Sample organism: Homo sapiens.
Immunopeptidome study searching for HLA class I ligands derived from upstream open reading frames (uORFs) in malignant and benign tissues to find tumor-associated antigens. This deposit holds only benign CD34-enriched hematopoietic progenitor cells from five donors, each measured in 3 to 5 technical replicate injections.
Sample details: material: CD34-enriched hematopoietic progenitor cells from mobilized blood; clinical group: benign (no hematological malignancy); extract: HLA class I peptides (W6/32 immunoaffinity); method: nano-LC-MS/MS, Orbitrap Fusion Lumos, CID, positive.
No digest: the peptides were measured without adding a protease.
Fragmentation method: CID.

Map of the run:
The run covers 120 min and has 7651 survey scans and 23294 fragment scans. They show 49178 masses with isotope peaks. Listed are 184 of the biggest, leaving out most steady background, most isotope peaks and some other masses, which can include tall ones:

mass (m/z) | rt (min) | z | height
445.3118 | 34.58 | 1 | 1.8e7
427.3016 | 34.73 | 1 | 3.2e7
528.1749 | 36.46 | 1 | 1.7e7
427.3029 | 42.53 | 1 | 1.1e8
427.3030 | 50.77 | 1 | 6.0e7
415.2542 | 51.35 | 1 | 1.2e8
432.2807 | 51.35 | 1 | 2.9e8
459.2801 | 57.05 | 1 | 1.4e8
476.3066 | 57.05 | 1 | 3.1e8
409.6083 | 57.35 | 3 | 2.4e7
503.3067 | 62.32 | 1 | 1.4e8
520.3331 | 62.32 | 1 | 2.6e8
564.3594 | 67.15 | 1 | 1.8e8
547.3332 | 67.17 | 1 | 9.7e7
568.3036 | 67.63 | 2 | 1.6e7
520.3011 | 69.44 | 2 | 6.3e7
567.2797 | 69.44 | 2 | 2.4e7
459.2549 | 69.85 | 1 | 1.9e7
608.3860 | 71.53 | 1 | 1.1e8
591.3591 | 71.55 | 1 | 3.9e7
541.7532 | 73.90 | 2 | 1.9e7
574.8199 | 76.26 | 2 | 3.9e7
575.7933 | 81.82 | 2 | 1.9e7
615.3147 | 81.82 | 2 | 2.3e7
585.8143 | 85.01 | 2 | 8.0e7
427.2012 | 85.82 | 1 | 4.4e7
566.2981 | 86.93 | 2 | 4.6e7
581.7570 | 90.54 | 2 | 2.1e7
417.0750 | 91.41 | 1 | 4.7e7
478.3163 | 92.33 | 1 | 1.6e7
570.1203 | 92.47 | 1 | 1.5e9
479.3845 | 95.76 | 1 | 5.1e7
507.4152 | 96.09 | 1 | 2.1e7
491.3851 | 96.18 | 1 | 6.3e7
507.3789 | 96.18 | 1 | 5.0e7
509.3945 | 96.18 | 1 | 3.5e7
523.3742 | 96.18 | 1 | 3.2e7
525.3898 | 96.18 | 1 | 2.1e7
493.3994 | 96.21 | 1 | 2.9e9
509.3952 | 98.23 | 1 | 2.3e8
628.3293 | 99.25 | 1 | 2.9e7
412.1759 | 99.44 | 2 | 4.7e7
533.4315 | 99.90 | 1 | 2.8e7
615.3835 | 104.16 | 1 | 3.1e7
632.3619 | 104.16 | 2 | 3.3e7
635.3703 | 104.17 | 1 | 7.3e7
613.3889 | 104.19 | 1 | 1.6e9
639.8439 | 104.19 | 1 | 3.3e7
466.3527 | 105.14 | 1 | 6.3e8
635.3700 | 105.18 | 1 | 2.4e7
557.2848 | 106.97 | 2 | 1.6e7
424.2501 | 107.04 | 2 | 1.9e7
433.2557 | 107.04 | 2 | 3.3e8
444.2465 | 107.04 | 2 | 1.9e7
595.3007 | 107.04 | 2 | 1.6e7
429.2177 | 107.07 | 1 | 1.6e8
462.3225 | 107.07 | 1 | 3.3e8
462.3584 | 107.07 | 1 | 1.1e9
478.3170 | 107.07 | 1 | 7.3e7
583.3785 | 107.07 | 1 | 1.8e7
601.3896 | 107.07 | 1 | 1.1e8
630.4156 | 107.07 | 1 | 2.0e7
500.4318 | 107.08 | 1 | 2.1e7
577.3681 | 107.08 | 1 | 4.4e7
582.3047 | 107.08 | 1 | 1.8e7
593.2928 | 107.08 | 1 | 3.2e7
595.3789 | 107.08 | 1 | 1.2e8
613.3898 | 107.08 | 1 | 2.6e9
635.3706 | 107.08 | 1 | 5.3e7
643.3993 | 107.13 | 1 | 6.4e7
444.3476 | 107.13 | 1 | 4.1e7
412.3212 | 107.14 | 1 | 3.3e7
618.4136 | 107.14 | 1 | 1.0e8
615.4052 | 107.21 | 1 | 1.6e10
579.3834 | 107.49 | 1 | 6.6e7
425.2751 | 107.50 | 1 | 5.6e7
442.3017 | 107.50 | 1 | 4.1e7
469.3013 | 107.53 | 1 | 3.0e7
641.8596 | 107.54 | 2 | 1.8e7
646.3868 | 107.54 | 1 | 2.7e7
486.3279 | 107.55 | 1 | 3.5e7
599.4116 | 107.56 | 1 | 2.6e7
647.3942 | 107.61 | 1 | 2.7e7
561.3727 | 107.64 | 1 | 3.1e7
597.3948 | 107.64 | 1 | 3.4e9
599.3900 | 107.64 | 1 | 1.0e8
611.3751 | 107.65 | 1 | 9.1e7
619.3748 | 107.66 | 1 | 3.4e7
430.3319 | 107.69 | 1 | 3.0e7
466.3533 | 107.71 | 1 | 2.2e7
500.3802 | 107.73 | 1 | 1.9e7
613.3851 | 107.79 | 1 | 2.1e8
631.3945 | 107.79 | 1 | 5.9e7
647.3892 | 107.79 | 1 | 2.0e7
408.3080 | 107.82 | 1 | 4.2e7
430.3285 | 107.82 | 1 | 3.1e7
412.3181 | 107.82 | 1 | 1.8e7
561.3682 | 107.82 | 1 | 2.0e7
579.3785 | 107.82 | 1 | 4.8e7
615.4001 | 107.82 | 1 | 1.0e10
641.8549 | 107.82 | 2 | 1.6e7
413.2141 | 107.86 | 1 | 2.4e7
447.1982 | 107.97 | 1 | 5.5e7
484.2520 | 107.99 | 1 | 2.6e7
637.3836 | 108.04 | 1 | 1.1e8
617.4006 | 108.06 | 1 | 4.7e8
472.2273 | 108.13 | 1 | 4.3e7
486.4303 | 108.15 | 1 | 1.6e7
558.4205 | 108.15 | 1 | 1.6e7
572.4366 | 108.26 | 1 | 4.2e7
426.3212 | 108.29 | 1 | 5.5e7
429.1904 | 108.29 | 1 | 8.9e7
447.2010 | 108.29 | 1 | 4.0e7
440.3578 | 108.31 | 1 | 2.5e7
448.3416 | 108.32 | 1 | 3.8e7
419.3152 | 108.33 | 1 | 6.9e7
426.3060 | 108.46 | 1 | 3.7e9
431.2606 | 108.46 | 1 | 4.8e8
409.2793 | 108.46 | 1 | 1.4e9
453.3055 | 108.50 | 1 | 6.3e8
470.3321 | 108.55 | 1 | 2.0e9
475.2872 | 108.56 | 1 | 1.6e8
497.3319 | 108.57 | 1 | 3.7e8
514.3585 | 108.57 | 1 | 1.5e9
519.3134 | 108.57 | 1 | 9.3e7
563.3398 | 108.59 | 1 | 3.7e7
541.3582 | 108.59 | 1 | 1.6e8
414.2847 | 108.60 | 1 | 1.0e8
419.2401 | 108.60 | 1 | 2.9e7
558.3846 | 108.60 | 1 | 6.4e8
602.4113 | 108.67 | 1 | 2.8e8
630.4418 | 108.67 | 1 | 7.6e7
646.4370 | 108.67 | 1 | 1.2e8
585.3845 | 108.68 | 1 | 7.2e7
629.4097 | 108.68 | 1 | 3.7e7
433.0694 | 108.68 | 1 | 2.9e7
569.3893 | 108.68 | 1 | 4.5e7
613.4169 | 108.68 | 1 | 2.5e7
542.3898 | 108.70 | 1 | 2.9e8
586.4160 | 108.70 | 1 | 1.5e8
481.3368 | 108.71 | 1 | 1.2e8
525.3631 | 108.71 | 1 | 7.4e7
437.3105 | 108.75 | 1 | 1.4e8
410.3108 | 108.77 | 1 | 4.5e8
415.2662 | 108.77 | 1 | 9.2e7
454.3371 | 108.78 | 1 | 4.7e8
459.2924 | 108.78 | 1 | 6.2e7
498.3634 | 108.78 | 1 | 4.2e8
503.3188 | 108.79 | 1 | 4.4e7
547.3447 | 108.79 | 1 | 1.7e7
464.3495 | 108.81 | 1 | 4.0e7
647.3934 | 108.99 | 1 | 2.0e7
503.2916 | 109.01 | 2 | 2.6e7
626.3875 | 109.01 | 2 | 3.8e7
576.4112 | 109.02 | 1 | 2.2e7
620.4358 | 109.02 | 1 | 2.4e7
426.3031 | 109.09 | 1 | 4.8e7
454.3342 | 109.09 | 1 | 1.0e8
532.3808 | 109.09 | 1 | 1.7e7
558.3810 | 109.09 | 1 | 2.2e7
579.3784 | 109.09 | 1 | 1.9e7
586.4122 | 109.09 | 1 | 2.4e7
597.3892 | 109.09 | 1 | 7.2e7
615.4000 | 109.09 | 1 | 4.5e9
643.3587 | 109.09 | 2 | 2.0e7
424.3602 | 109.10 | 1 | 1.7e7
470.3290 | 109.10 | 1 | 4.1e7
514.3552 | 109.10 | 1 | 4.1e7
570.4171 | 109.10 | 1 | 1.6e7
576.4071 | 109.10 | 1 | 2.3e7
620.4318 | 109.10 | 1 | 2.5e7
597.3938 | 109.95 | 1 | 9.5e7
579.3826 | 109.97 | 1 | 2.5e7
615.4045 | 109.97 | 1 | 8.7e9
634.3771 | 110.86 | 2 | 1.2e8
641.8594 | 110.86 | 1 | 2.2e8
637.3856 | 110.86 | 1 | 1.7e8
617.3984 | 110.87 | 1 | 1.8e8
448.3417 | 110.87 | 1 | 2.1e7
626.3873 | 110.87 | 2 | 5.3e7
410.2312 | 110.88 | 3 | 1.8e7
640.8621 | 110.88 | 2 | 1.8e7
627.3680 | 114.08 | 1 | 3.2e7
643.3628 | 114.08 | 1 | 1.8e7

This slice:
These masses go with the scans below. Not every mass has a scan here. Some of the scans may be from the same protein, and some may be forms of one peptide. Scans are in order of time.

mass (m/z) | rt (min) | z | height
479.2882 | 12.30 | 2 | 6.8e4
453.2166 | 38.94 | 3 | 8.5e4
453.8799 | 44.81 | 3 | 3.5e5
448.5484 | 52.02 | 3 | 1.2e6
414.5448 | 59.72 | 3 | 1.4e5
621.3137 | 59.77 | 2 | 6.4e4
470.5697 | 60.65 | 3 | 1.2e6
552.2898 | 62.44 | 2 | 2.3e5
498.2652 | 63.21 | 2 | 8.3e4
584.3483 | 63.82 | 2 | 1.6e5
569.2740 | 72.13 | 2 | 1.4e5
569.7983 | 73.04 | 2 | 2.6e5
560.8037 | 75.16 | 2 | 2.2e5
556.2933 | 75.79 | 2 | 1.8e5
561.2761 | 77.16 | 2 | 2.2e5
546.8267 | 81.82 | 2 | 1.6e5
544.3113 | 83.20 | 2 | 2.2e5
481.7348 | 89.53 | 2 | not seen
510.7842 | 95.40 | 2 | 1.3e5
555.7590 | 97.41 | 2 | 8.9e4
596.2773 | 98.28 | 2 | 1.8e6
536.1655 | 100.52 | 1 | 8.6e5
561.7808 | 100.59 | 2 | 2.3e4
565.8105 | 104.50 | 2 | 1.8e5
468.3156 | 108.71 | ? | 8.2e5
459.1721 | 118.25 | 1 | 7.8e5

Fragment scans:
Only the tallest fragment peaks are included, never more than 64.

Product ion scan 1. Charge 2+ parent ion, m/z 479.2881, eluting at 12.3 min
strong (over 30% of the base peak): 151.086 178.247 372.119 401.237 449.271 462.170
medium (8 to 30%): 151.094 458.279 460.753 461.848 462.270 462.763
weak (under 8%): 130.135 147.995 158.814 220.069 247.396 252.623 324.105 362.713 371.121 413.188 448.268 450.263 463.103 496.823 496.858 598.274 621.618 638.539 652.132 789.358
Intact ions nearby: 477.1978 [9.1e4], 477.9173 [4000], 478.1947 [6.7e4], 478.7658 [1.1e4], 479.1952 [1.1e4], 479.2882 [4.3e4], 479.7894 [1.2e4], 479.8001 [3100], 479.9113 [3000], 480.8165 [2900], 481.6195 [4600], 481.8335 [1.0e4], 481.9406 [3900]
Annotation: none made
Leading candidate: not identified

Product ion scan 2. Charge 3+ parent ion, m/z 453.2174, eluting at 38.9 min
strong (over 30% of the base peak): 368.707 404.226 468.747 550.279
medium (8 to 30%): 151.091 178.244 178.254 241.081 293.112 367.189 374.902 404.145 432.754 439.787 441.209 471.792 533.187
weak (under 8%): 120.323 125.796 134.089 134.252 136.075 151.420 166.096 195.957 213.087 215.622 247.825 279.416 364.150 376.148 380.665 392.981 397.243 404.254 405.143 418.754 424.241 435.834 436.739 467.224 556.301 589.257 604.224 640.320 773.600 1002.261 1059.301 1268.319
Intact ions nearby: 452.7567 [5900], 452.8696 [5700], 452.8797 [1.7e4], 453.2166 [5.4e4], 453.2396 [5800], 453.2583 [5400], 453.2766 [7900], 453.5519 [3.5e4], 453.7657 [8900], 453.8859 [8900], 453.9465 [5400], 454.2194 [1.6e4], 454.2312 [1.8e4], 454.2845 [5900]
Annotation: 404.226 [y6++], 468.747 [y7++], 550.279 [y8++], 368.707 [y5++], 533.187 [b4-H2O], 404.145 [b3-H2O], 241.081 [b2-H2O], 293.112 [int. EY], 367.189 [y8+++], 380.665 [b6-H2O++], 604.224 [b5-H2O], 136.075 [immonium Y], 467.224 [y3], 364.150 [int. YEA]
Leading candidate: EEYEARLERY, probability 0.99
Protein: Tyrosine-protein kinase BAZ1B (BAZ1B, Q9UIG0)

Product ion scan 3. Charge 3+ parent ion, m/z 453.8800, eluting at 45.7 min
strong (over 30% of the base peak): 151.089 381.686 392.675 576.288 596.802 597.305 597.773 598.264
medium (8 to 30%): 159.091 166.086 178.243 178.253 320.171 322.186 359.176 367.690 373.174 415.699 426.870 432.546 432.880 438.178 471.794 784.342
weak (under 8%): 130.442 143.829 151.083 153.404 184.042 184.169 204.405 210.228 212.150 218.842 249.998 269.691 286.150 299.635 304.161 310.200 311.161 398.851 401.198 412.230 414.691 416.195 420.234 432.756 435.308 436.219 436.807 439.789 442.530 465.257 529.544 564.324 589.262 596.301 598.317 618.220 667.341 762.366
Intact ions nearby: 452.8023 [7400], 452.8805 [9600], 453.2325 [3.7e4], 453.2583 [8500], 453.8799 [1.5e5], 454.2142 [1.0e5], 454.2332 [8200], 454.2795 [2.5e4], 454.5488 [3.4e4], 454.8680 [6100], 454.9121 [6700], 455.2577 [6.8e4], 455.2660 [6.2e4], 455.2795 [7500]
Annotation: 598.264 [y4], 576.288 [b4], 381.686 [b5++], 597.773 [b8++], 392.675 [y5++], 784.342 [y5], 373.174 [b5-NH3++], 322.186 [y2], 432.880 [prec-CH4SO+++ M+1], 432.546 [prec-CH4SO+++], 166.086 [y1], 159.091 [immonium W], 320.171 [b2], 286.150 [int. ER], 299.635 [y4++], 762.366 [b5], 589.262 [b8-NH3++], 420.234 [a3]
Leading candidate: RYQQWM(ox)ERF, probability 0.99
Protein: Zinc phosphodiesterase ELAC protein 2 (ELAC2, Q9BQ52)

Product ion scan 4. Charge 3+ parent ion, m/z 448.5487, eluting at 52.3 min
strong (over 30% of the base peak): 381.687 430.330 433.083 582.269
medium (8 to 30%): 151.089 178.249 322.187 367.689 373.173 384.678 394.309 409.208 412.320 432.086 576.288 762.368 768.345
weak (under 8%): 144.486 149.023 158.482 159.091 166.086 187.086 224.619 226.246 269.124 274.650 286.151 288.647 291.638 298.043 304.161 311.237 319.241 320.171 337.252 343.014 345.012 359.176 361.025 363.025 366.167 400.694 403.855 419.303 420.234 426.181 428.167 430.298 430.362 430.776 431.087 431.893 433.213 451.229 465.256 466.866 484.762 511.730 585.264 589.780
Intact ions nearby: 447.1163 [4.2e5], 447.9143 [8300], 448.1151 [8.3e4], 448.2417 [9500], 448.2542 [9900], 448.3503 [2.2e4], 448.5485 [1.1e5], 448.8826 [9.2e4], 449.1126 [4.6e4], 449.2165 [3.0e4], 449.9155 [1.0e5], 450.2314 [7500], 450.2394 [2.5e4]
Compared with scan 3, the neutral mass is about 15.99 Da lighter. Recurring here: scan 3's b2, b4, b5, b5++, y1 and y2. Moved by the same mass, divided by the ion's charge: scan 3's b8++ to 589.780, y4 to 582.269, y4++ to 291.638, y5 to 768.345, y5++ to 384.678.
Annotation: 582.269 [y4], 381.687 [b5++], 576.288 [b4], 762.368 [b5], 373.173 [b5-NH3++], 768.345 [y5], 384.678 [y5++], 322.187 [y2], 159.091 [immonium W], 589.780 [b8++], 288.647 [b4++], 291.638 [y4++], 320.171 [b2], 585.264 [y8-H2O++], 451.229 [y3], 420.234 [a3], 511.730 [b7++], 286.151 [int. ER], 166.086 [y1], 224.619 [b3++]
Leading candidate: RYQQWMERF, probability 0.99
Protein: Zinc phosphodiesterase ELAC protein 2 (ELAC2, Q9BQ52)

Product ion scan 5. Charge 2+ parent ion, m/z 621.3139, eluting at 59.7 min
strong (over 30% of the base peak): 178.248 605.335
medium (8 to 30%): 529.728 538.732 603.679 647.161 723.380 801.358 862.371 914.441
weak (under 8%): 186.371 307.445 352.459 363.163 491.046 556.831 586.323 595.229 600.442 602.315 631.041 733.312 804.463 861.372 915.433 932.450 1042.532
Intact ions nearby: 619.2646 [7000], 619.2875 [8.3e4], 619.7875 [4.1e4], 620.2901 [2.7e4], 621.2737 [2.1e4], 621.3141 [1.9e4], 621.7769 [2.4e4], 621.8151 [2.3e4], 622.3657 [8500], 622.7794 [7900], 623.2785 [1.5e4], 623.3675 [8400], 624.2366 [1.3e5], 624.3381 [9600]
Annotation: 914.441 [b7-H2O], 801.358 [b6-H2O], 723.380 [y5], 932.450 [b7], 586.323 [y4], 1042.532 [b8-H2O]
Leading candidate: EEFIHYLKY, probability 0.90
Protein: Condensin complex subunit 3 (NCAPG, Q9BPX3)

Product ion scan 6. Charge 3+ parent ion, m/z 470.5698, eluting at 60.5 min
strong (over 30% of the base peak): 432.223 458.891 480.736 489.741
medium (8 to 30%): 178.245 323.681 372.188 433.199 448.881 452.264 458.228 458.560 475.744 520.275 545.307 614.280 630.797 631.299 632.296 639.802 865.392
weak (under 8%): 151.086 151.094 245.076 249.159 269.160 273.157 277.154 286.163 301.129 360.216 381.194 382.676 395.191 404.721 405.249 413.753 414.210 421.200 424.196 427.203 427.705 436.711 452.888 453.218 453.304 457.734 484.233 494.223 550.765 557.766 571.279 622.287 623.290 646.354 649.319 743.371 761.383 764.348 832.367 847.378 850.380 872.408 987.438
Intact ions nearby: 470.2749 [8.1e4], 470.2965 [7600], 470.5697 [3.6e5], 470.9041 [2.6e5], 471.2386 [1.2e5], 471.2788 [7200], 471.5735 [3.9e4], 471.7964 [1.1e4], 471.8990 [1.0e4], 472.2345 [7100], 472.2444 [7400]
Annotation: 432.223 [y3], 489.741 [b8++], 480.736 [b8-H2O++], 433.199 [b7++], 545.307 [y4], 632.296 [b5-NH3], 639.802 [b10++], 865.392 [b7], 520.275 [b4], 372.188 [y6-H2O++], 631.299 [b10-H2O++ M+1], 630.797 [b10-H2O++], 323.681 [y5++], 987.438 [y8-H2O], 646.354 [y5], 382.676 [b6++], 764.348 [b6], 743.371 [y6-H2O], 273.157 [y4++], 405.249 [b3], 550.765 [y9-H2O++], 649.319 [b5], 249.159 [int. YL-CO], 424.196 [b7-H2O++], 269.160 [y2], 847.378 [b7-H2O], 301.129 [int. YH], 245.076 [int. DE], 436.711 [y7-H2O++], 872.408 [y7-H2O], 277.154 [int. YL], 414.210 [y3-H2O], 494.223 [y8-H2O++], 761.383 [y6], 381.194 [y6++]
Leading candidate: KYLDEDTIYHL, probability 0.99
Protein: S-adenosylmethionine synthase isoform type-2 (MAT2A, P31153)

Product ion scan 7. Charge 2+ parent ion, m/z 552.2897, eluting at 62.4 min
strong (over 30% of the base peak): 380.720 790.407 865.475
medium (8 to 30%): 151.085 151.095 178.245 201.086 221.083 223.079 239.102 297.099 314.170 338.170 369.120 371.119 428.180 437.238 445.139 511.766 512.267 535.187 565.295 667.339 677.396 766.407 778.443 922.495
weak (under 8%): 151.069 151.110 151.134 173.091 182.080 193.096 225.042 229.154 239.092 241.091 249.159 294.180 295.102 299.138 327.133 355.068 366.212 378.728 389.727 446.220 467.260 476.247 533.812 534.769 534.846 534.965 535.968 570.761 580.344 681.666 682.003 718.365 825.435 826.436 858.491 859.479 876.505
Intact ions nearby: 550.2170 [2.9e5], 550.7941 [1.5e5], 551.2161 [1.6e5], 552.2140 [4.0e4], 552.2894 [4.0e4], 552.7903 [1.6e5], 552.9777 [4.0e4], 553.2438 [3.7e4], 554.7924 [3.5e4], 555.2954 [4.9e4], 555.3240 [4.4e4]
Annotation: 790.407 [y7], 865.475 [b8], 314.170 [b3], 766.407 [b7], 667.339 [b6], 437.238 [y4], 239.102 [y2], 338.170 [y3], 565.295 [y5], 201.086 [b2], 922.495 [b9], 182.080 [y1], 173.091 [a2]
Leading candidate: AEIPQQVVGY, probability 0.99
Protein: Copine-3 (CPNE3, O75131)
Likely interfering peptide: YYTPITPHL [z=2] - 327.133 [b2], 366.212 [y3], 428.180 [b3], 467.260 [y4], 580.344 [y5], 677.396 [y6], 778.443 [y7]

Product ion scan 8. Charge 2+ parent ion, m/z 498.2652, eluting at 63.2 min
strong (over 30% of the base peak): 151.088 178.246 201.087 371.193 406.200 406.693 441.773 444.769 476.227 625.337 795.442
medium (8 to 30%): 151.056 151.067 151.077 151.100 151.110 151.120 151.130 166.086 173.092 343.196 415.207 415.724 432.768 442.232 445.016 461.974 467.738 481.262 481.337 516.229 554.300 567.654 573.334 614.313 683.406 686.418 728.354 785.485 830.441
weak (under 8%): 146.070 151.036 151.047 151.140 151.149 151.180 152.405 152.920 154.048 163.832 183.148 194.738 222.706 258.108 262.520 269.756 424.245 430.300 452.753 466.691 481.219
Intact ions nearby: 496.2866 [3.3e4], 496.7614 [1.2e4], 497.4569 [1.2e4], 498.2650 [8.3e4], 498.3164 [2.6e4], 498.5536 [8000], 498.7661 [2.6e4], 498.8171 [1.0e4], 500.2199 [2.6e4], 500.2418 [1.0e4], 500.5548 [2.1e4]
Annotation: 795.442 [y7], 625.337 [y5], 201.087 [b2], 371.193 [b4], 830.441 [b8], 415.724 [b8++], 554.300 [y4], 442.232 [b5], 343.196 [a4], 173.092 [a2], 166.086 [y1], 683.406 [b7], 258.108 [b3]
Leading candidate: AEGLAKLM(ox)F, probability 0.99
Protein: Condensin complex subunit 3 (NCAPG, Q9BPX3)

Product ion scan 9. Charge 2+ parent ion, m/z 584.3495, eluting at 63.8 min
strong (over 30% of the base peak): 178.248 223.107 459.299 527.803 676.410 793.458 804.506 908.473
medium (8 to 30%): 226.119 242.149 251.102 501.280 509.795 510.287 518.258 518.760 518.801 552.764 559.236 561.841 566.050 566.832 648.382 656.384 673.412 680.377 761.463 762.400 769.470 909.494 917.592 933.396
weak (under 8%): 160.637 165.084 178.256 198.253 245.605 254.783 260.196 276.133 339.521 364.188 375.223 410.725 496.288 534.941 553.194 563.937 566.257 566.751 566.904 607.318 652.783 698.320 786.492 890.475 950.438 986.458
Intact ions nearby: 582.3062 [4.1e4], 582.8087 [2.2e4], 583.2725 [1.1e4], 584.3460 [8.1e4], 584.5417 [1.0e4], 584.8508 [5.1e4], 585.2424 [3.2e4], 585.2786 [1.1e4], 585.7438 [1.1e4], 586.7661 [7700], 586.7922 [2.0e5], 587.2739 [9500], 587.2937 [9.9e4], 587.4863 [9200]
Annotation: 804.506 [y6], 459.299 [y7++], 223.107 [a2], 676.410 [y5], 917.592 [y7], 510.287 [b8-NH3++], 761.463 [b6], 251.102 [b2], 518.801 [b8++], 648.382 [b5], 242.149 [y2-H2O], 509.795 [b8-H2O++], 364.188 [b3]
Leading candidate: SYLKRIFQL, probability 0.99
Protein: Alsin (ALS2, Q96Q42)

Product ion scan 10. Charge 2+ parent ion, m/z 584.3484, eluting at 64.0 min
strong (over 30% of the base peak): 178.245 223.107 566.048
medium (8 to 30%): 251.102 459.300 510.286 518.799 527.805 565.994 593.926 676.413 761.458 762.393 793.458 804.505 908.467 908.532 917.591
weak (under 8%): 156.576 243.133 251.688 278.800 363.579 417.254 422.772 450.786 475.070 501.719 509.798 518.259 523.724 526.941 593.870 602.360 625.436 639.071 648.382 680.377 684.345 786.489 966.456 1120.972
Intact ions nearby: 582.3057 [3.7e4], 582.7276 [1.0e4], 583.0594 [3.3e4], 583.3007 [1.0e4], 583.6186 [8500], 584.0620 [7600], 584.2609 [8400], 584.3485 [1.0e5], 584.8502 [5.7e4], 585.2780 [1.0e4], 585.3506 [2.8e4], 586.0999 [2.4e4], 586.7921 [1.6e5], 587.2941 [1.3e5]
The same precursor as scan 9 and at about the same time. Recurring here: scan 9's b2, b5, b6, b8++, y5, y6, y7 and y7++.
Annotation: 223.107 [a2], 804.505 [y6], 676.413 [y5], 459.300 [y7++], 917.591 [y7], 908.532 [b7], 518.799 [b8++], 251.102 [b2], 761.458 [b6], 510.286 [b8-NH3++], 648.382 [b5], 450.786 [y7-NH3++], 243.133 [y2-NH3], 509.798 [b8-H2O++]
Leading candidate: SYLKRIFQL, probability 0.99
Protein: Alsin (ALS2, Q96Q42)

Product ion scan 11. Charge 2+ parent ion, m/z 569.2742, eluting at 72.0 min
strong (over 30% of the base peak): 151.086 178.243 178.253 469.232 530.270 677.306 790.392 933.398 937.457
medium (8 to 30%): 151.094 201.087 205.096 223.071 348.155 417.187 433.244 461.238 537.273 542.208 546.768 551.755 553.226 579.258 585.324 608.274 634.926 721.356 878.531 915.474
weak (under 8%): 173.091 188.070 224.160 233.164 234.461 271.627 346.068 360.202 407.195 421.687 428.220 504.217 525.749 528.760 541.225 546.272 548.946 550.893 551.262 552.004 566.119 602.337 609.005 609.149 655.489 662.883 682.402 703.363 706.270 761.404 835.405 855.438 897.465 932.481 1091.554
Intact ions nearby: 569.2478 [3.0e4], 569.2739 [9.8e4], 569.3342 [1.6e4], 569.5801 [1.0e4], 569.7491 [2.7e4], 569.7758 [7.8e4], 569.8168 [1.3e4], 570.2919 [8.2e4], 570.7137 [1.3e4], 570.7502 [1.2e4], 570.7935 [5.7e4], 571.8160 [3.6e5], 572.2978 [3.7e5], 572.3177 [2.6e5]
Annotation: 469.232 [y7++], 937.457 [y7], 677.306 [y5], 790.392 [y6], 530.270 [y4], 348.155 [b3], 417.187 [y3], 721.356 [b6], 608.274 [b5], 201.087 [b2], 537.273 [prec-CH4SO++], 433.244 [a4], 461.238 [b4], 835.405 [b7], 173.091 [a2]
Leading candidate: AEFIM(ox)LNHF, probability 0.99
Protein: Zinc phosphodiesterase ELAC protein 2 (ELAC2, Q9BQ52)

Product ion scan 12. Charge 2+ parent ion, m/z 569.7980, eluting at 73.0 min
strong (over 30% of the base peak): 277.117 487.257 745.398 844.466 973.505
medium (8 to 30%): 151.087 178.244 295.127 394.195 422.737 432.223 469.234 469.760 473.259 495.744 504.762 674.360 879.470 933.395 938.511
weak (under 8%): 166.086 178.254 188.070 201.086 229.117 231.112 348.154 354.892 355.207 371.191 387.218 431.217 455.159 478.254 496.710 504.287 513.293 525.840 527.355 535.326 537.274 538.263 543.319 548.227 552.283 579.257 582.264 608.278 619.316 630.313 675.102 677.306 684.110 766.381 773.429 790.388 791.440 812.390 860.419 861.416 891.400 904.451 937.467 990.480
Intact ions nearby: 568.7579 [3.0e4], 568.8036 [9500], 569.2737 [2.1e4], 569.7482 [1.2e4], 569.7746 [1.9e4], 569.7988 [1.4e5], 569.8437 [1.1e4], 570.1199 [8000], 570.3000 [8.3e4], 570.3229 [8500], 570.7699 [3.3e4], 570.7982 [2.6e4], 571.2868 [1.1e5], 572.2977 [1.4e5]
Annotation: 844.466 [b8], 487.257 [b9++], 277.117 [y2-H2O], 745.398 [b7], 973.505 [b9], 938.511 [y8], 295.127 [y2], 394.195 [y3], 469.760 [y8++], 422.737 [b8++], 674.360 [b6], 791.440 [y7], 229.117 [int. VE], 201.086 [b2], 166.086 [y1], 773.429 [y7-H2O], 478.254 [b9-H2O++], 348.154 [b3], 387.218 [y7-H2O++]
Leading candidate: AEFGRIAVEF, probability 0.99
Protein: COMM domain-containing protein 2 (COMMD2, Q86X83)

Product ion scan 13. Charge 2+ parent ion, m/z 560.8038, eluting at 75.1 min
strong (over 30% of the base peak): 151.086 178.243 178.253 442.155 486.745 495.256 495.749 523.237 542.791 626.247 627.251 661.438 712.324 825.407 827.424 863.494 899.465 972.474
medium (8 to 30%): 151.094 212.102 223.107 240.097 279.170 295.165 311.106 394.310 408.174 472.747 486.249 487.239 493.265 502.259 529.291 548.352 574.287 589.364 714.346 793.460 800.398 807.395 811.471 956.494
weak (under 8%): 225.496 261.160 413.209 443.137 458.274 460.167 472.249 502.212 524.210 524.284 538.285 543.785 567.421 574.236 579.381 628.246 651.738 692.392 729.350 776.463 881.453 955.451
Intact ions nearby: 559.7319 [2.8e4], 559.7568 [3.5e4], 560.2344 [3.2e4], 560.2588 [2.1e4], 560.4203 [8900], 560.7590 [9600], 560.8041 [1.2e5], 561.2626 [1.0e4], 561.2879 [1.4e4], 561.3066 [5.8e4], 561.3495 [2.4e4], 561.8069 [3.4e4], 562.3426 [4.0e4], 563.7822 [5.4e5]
Annotation: 661.438 [y5], 442.155 [b4-H2O], 825.407 [b7-NH3], 972.474 [b8-NH3], 863.494 [y7], 495.256 [b8++], 486.745 [b8-NH3++], 712.324 [b6-NH3], 486.249 [b8-H2O++], 279.170 [y2], 548.352 [y4], 240.097 [b2-H2O], 443.137 [b4-NH3], 413.209 [b7-NH3++], 729.350 [b6], 776.463 [y6], 261.160 [y2-H2O], 472.249 [int. SDLR], 460.167 [b4]
Leading candidate: QESDLRLFL, probability 0.99
Protein: NACHT, LRR and PYD domains-containing protein 2 (NLRP2, Q9NX02) (or a close relative)
Likely interfering peptide: M(ox)YTKLFVGF [z=2] - 223.107 [y2], 311.106 [b2], 800.398 [b6], 811.471 [y7], 899.465 [b7], 956.494 [b8]

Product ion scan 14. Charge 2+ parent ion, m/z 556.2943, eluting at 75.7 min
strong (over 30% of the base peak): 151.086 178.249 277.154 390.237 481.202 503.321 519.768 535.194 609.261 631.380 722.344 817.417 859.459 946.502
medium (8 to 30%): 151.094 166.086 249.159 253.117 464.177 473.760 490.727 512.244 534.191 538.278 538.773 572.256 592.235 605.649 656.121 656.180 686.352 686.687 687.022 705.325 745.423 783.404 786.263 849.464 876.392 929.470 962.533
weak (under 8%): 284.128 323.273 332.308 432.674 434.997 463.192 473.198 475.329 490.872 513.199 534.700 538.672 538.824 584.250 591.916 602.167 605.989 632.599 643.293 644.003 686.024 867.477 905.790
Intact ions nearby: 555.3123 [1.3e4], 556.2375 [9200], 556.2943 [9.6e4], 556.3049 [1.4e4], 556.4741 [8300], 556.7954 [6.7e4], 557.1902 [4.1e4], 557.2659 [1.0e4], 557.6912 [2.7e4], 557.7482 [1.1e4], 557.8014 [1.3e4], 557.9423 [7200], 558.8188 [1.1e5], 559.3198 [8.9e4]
Annotation: 631.380 [b5], 609.261 [y5], 946.502 [b8], 503.321 [b4], 481.202 [y4], 722.344 [y6], 390.237 [b3], 817.417 [y7-H2O], 277.154 [b2], 859.459 [b7], 464.177 [y4-NH3], 705.325 [y6-NH3], 249.159 [a2], 166.086 [y1], 929.470 [b8-NH3], 592.235 [y5-NH3], 745.423 [b6], 253.117 [y2], 463.192 [y4-H2O], 475.329 [a4]
Leading candidate: LYIIQNNSF, probability 0.99
Protein: Protein DOP1A (DOP1A, Q5JWR5)

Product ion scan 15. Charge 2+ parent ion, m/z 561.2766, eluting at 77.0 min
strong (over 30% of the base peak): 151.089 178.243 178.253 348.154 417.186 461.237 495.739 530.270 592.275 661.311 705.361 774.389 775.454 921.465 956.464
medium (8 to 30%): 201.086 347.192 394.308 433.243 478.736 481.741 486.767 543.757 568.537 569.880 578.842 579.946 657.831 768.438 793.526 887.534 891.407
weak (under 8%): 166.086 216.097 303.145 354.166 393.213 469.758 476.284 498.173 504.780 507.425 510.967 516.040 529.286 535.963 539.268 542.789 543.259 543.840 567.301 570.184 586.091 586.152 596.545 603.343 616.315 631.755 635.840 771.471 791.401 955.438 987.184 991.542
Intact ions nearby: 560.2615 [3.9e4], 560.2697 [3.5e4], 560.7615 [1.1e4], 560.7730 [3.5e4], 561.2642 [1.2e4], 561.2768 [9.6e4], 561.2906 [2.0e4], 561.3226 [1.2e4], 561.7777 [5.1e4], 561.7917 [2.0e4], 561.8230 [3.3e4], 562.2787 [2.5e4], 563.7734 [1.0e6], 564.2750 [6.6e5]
Against scan 11, this peptide measures about 16.00 Da lighter. The peaks in common include scan 11's b2, b3, b4, y3 and y4. Shifted by that mass: that scan's b5 to 592.275, b6 to 705.361, y5 to 661.311, y6 to 774.389, y7 to 921.465.
Annotation: 661.311 [y5], 921.465 [y7], 461.237 [b4], 530.270 [y4], 417.186 [y3], 592.275 [b5], 774.389 [y6], 705.361 [b6], 956.464 [b8], 348.154 [b3], 433.243 [a4], 478.736 [b8++], 201.086 [b2], 303.145 [y2], 166.086 [y1]
Leading candidate: AEFIMLNHF, probability 0.99
Protein: Zinc phosphodiesterase ELAC protein 2 (ELAC2, Q9BQ52)

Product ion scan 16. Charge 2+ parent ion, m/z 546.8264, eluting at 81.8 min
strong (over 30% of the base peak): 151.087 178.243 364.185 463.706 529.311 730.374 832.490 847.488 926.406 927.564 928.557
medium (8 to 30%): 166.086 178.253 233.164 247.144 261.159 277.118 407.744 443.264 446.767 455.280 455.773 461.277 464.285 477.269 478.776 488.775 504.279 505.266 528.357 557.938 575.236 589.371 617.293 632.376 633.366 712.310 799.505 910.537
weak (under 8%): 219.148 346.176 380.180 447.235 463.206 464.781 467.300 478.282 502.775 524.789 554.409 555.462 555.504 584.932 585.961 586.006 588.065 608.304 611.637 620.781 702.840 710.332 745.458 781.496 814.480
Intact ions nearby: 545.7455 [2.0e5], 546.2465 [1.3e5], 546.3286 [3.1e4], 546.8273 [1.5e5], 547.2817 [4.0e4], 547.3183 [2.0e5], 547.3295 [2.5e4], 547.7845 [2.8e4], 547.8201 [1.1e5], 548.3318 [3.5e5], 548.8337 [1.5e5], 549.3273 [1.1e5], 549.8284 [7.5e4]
Annotation: 832.490 [y7], 927.564 [b8], 261.159 [b2], 910.537 [b8-NH3], 166.086 [y1], 504.279 [y4], 455.773 [b8-NH3++], 233.164 [a2], 632.376 [y5], 443.264 [b4-H2O], 455.280 [b8-H2O++], 589.371 [b5], 464.285 [b8++], 799.505 [b7], 277.118 [y2-NH3], 461.277 [b4], 407.744 [y7-H2O++], 745.458 [y6], 781.496 [b7-H2O], 814.480 [y7-H2O], 467.300 [int. KPLQ]
Leading candidate: IFSIKPLQF, probability 0.99
Protein: Glucoside xylosyltransferase 1 (GXYLT1, Q4G148)

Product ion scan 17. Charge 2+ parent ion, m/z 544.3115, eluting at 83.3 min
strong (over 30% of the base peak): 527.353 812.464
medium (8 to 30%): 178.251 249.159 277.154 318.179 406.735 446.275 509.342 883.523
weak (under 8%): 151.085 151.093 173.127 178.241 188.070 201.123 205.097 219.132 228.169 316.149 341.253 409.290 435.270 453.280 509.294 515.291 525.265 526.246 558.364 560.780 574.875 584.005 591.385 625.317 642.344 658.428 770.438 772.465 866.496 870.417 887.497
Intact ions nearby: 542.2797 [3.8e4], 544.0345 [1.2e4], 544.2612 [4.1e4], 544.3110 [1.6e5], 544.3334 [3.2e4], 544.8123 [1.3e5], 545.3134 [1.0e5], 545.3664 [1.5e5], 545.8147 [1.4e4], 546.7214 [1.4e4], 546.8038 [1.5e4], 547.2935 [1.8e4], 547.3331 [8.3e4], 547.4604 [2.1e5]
Annotation: 883.523 [b8], 318.179 [y2], 446.275 [y3], 887.497 [y7], 205.097 [y1], 526.246 [b5-NH3], 642.344 [b6], 173.127 [a2], 770.438 [b7], 772.465 [y6], 866.496 [b8-NH3], 341.253 [int. IVK], 525.265 [b5-H2O], 625.317 [b6-NH3], 316.149 [b3], 658.428 [y5], 201.123 [b2]
Leading candidate: SLDNIVKLW, probability 0.99
Protein: Ribosome biogenesis protein WDR12 (WDR12, Q9GZL7)

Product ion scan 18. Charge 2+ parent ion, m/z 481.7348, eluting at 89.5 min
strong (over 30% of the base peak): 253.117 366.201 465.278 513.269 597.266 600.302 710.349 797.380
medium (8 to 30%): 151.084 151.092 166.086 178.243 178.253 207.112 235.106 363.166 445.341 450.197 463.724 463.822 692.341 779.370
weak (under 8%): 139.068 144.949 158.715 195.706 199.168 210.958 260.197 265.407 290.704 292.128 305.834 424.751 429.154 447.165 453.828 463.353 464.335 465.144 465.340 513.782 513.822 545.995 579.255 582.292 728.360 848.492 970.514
Annotation: 710.349 [b7], 253.117 [y2], 597.266 [b6], 797.380 [b8], 366.201 [y3], 513.269 [y4], 600.302 [y5], 450.197 [b5], 363.166 [b4], 166.086 [y1], 235.106 [b2], 692.341 [b7-H2O], 207.112 [a2], 779.370 [b8-H2O], 728.360 [y7], 579.255 [b6-H2O], 292.128 [b3], 582.292 [y5-H2O]
Leading candidate: AYGASFLSF, probability 0.99
Protein: Transmembrane protein 69 (TMEM69, Q5SWH9)

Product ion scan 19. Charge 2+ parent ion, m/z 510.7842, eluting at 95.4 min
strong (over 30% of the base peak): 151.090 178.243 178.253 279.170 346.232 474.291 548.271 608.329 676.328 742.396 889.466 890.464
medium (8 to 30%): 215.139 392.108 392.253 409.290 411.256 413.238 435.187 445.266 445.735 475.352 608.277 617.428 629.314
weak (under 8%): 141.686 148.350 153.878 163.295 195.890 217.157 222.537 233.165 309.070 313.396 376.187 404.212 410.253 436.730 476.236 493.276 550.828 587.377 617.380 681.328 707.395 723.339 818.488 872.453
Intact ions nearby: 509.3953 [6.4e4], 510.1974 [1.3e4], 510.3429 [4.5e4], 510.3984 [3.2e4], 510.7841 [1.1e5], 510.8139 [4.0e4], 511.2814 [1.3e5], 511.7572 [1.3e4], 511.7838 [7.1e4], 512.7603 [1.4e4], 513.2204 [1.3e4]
Annotation: 889.466 [b8], 608.329 [y5], 742.396 [b7], 279.170 [y2], 413.238 [b4], 392.253 [y3], 629.314 [b6], 376.187 [int. DIF], 707.395 [y6]
Leading candidate: AEIVTDIFI, probability 0.99
Protein: Receptor expression-enhancing protein 4 (REEP4, Q9H6H4)

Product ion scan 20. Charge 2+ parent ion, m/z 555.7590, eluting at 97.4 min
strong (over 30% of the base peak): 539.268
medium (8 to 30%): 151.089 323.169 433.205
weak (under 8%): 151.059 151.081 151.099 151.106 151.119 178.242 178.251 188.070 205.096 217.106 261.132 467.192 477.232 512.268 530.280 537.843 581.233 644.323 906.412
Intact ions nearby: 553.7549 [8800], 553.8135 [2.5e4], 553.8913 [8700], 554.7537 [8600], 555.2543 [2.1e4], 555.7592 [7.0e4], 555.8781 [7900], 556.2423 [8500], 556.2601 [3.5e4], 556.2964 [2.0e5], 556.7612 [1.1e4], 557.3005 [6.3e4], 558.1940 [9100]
Annotation: 581.233 [y4], 530.280 [b5], 906.412 [b8], 467.192 [y3], 644.323 [b6], 205.096 [y1], 512.268 [b5-H2O]
Leading candidate: SELSLNDFW, probability 0.90
Protein: Zinc finger BED domain-containing protein 5 (ZBED5, Q49AG3)

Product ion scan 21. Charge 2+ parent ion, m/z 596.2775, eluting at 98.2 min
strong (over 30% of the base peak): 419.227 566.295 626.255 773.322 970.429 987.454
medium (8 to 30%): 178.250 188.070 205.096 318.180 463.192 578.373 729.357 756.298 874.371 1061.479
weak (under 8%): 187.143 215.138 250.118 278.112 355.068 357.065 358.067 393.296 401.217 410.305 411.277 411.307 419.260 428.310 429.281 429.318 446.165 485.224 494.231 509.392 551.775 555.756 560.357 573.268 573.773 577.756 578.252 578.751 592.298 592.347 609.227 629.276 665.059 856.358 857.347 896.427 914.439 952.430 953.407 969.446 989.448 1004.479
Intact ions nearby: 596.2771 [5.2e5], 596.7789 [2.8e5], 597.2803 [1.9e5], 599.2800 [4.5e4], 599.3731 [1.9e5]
Annotation: 987.454 [b8], 773.322 [b6], 419.227 [y3], 626.255 [b5], 566.295 [y4], 970.429 [b8-NH3], 205.096 [y1], 729.357 [y5], 463.192 [b4], 874.371 [b7], 318.180 [y2], 756.298 [b6-NH3], 969.446 [b8-H2O], 278.112 [b2], 250.118 [a2], 609.227 [b5-NH3], 896.427 [y7-H2O], 215.138 [int. TL], 856.358 [b7-H2O], 857.347 [b7-NH3], 914.439 [y7], 187.143 [int. TL-CO], 401.217 [y3-H2O], 446.165 [b4-NH3]
Leading candidate: NYGQYFTLW, probability 0.99
Protein: Lathosterol oxidase (SC5D, O75845)

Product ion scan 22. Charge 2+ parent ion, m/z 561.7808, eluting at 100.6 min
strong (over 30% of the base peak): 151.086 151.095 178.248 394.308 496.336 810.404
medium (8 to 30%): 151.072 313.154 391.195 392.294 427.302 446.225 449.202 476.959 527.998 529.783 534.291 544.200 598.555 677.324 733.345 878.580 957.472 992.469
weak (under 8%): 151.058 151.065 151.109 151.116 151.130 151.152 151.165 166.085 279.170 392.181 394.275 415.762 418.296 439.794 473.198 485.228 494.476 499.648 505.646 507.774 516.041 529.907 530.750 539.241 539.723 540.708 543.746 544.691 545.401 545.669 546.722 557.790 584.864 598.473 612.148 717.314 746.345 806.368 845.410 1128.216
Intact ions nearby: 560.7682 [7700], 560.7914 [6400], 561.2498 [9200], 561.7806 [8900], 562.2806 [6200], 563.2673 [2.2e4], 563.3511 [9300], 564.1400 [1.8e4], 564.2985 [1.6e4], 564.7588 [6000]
Annotation: none made
Leading candidate: no confident match

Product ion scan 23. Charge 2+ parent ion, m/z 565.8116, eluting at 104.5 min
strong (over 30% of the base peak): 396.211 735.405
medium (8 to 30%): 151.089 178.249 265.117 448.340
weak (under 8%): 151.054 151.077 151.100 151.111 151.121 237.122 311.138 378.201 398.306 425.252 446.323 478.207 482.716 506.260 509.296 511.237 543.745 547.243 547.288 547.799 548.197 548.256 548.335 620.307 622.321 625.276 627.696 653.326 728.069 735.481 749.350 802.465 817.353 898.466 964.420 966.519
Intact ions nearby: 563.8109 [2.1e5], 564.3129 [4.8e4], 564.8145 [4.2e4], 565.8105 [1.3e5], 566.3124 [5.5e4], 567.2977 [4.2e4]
Annotation: 735.405 [b6], 396.211 [y3], 265.117 [int. YT], 898.466 [b7], 237.122 [int. YT-CO], 622.321 [b5], 802.465 [y7-H2O], 509.296 [y4], 378.201 [y3-H2O], 311.138 [b2]
Leading candidate: FYPTLLYTL, probability 0.95
Protein: Phosphatidylglycerophosphatase and protein-tyrosine phosphatase 1 (PTPMT1, Q8WUK0)

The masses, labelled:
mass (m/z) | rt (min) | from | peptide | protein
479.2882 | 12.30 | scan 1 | unassigned | -
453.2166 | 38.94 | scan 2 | EEYEARLERY | BAZ1B
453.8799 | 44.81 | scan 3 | RYQQWM(ox)ERF | ELAC2
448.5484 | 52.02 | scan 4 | RYQQWMERF | ELAC2
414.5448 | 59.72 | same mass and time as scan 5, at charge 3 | EEFIHYLKY | NCAPG
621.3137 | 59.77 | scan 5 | EEFIHYLKY | NCAPG
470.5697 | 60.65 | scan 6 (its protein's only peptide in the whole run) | KYLDEDTIYHL | MAT2A (rests on one peptide)
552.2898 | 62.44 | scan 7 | AEIPQQVVGY | CPNE3
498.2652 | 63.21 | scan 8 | AEGLAKLM(ox)F | NCAPG
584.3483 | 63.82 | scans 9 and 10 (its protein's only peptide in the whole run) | SYLKRIFQL | ALS2 (rests on one peptide)
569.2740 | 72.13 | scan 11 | AEFIM(ox)LNHF | ELAC2
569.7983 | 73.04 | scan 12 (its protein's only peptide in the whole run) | AEFGRIAVEF | COMMD2 (rests on one peptide)
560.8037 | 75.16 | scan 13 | QESDLRLFL | NLRP2 (or a close relative)
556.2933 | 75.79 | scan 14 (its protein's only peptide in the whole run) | LYIIQNNSF | DOP1A (rests on one peptide)
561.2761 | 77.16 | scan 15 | AEFIMLNHF | ELAC2
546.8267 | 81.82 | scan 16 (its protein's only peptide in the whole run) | IFSIKPLQF | GXYLT1 (rests on one peptide)
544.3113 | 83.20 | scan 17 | SLDNIVKLW | WDR12
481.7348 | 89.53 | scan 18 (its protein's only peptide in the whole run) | AYGASFLSF | TMEM69 (rests on one peptide)
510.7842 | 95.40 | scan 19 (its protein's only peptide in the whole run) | AEIVTDIFI | REEP4 (rests on one peptide)
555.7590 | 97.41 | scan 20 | SELSLNDFW | ZBED5
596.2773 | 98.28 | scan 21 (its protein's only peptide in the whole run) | NYGQYFTLW | SC5D (rests on one peptide)
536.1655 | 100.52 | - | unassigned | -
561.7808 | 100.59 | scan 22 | unassigned | -
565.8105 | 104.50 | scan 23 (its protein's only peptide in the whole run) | FYPTLLYTL | PTPMT1 (rests on one peptide)
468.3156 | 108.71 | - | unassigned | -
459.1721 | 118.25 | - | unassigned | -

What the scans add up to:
- Scans 3, 4, 11 and 15: 2 peptides of Zinc phosphodiesterase ELAC protein 2 (ELAC2, Q9BQ52). These scans cover residues 353-361 and 717-725 of its 826 residues.
- Scans 5 and 8: 2 peptides of Condensin complex subunit 3 (NCAPG, Q9BPX3). These scans cover residues 46-54 and 712-720 of its 1015 residues.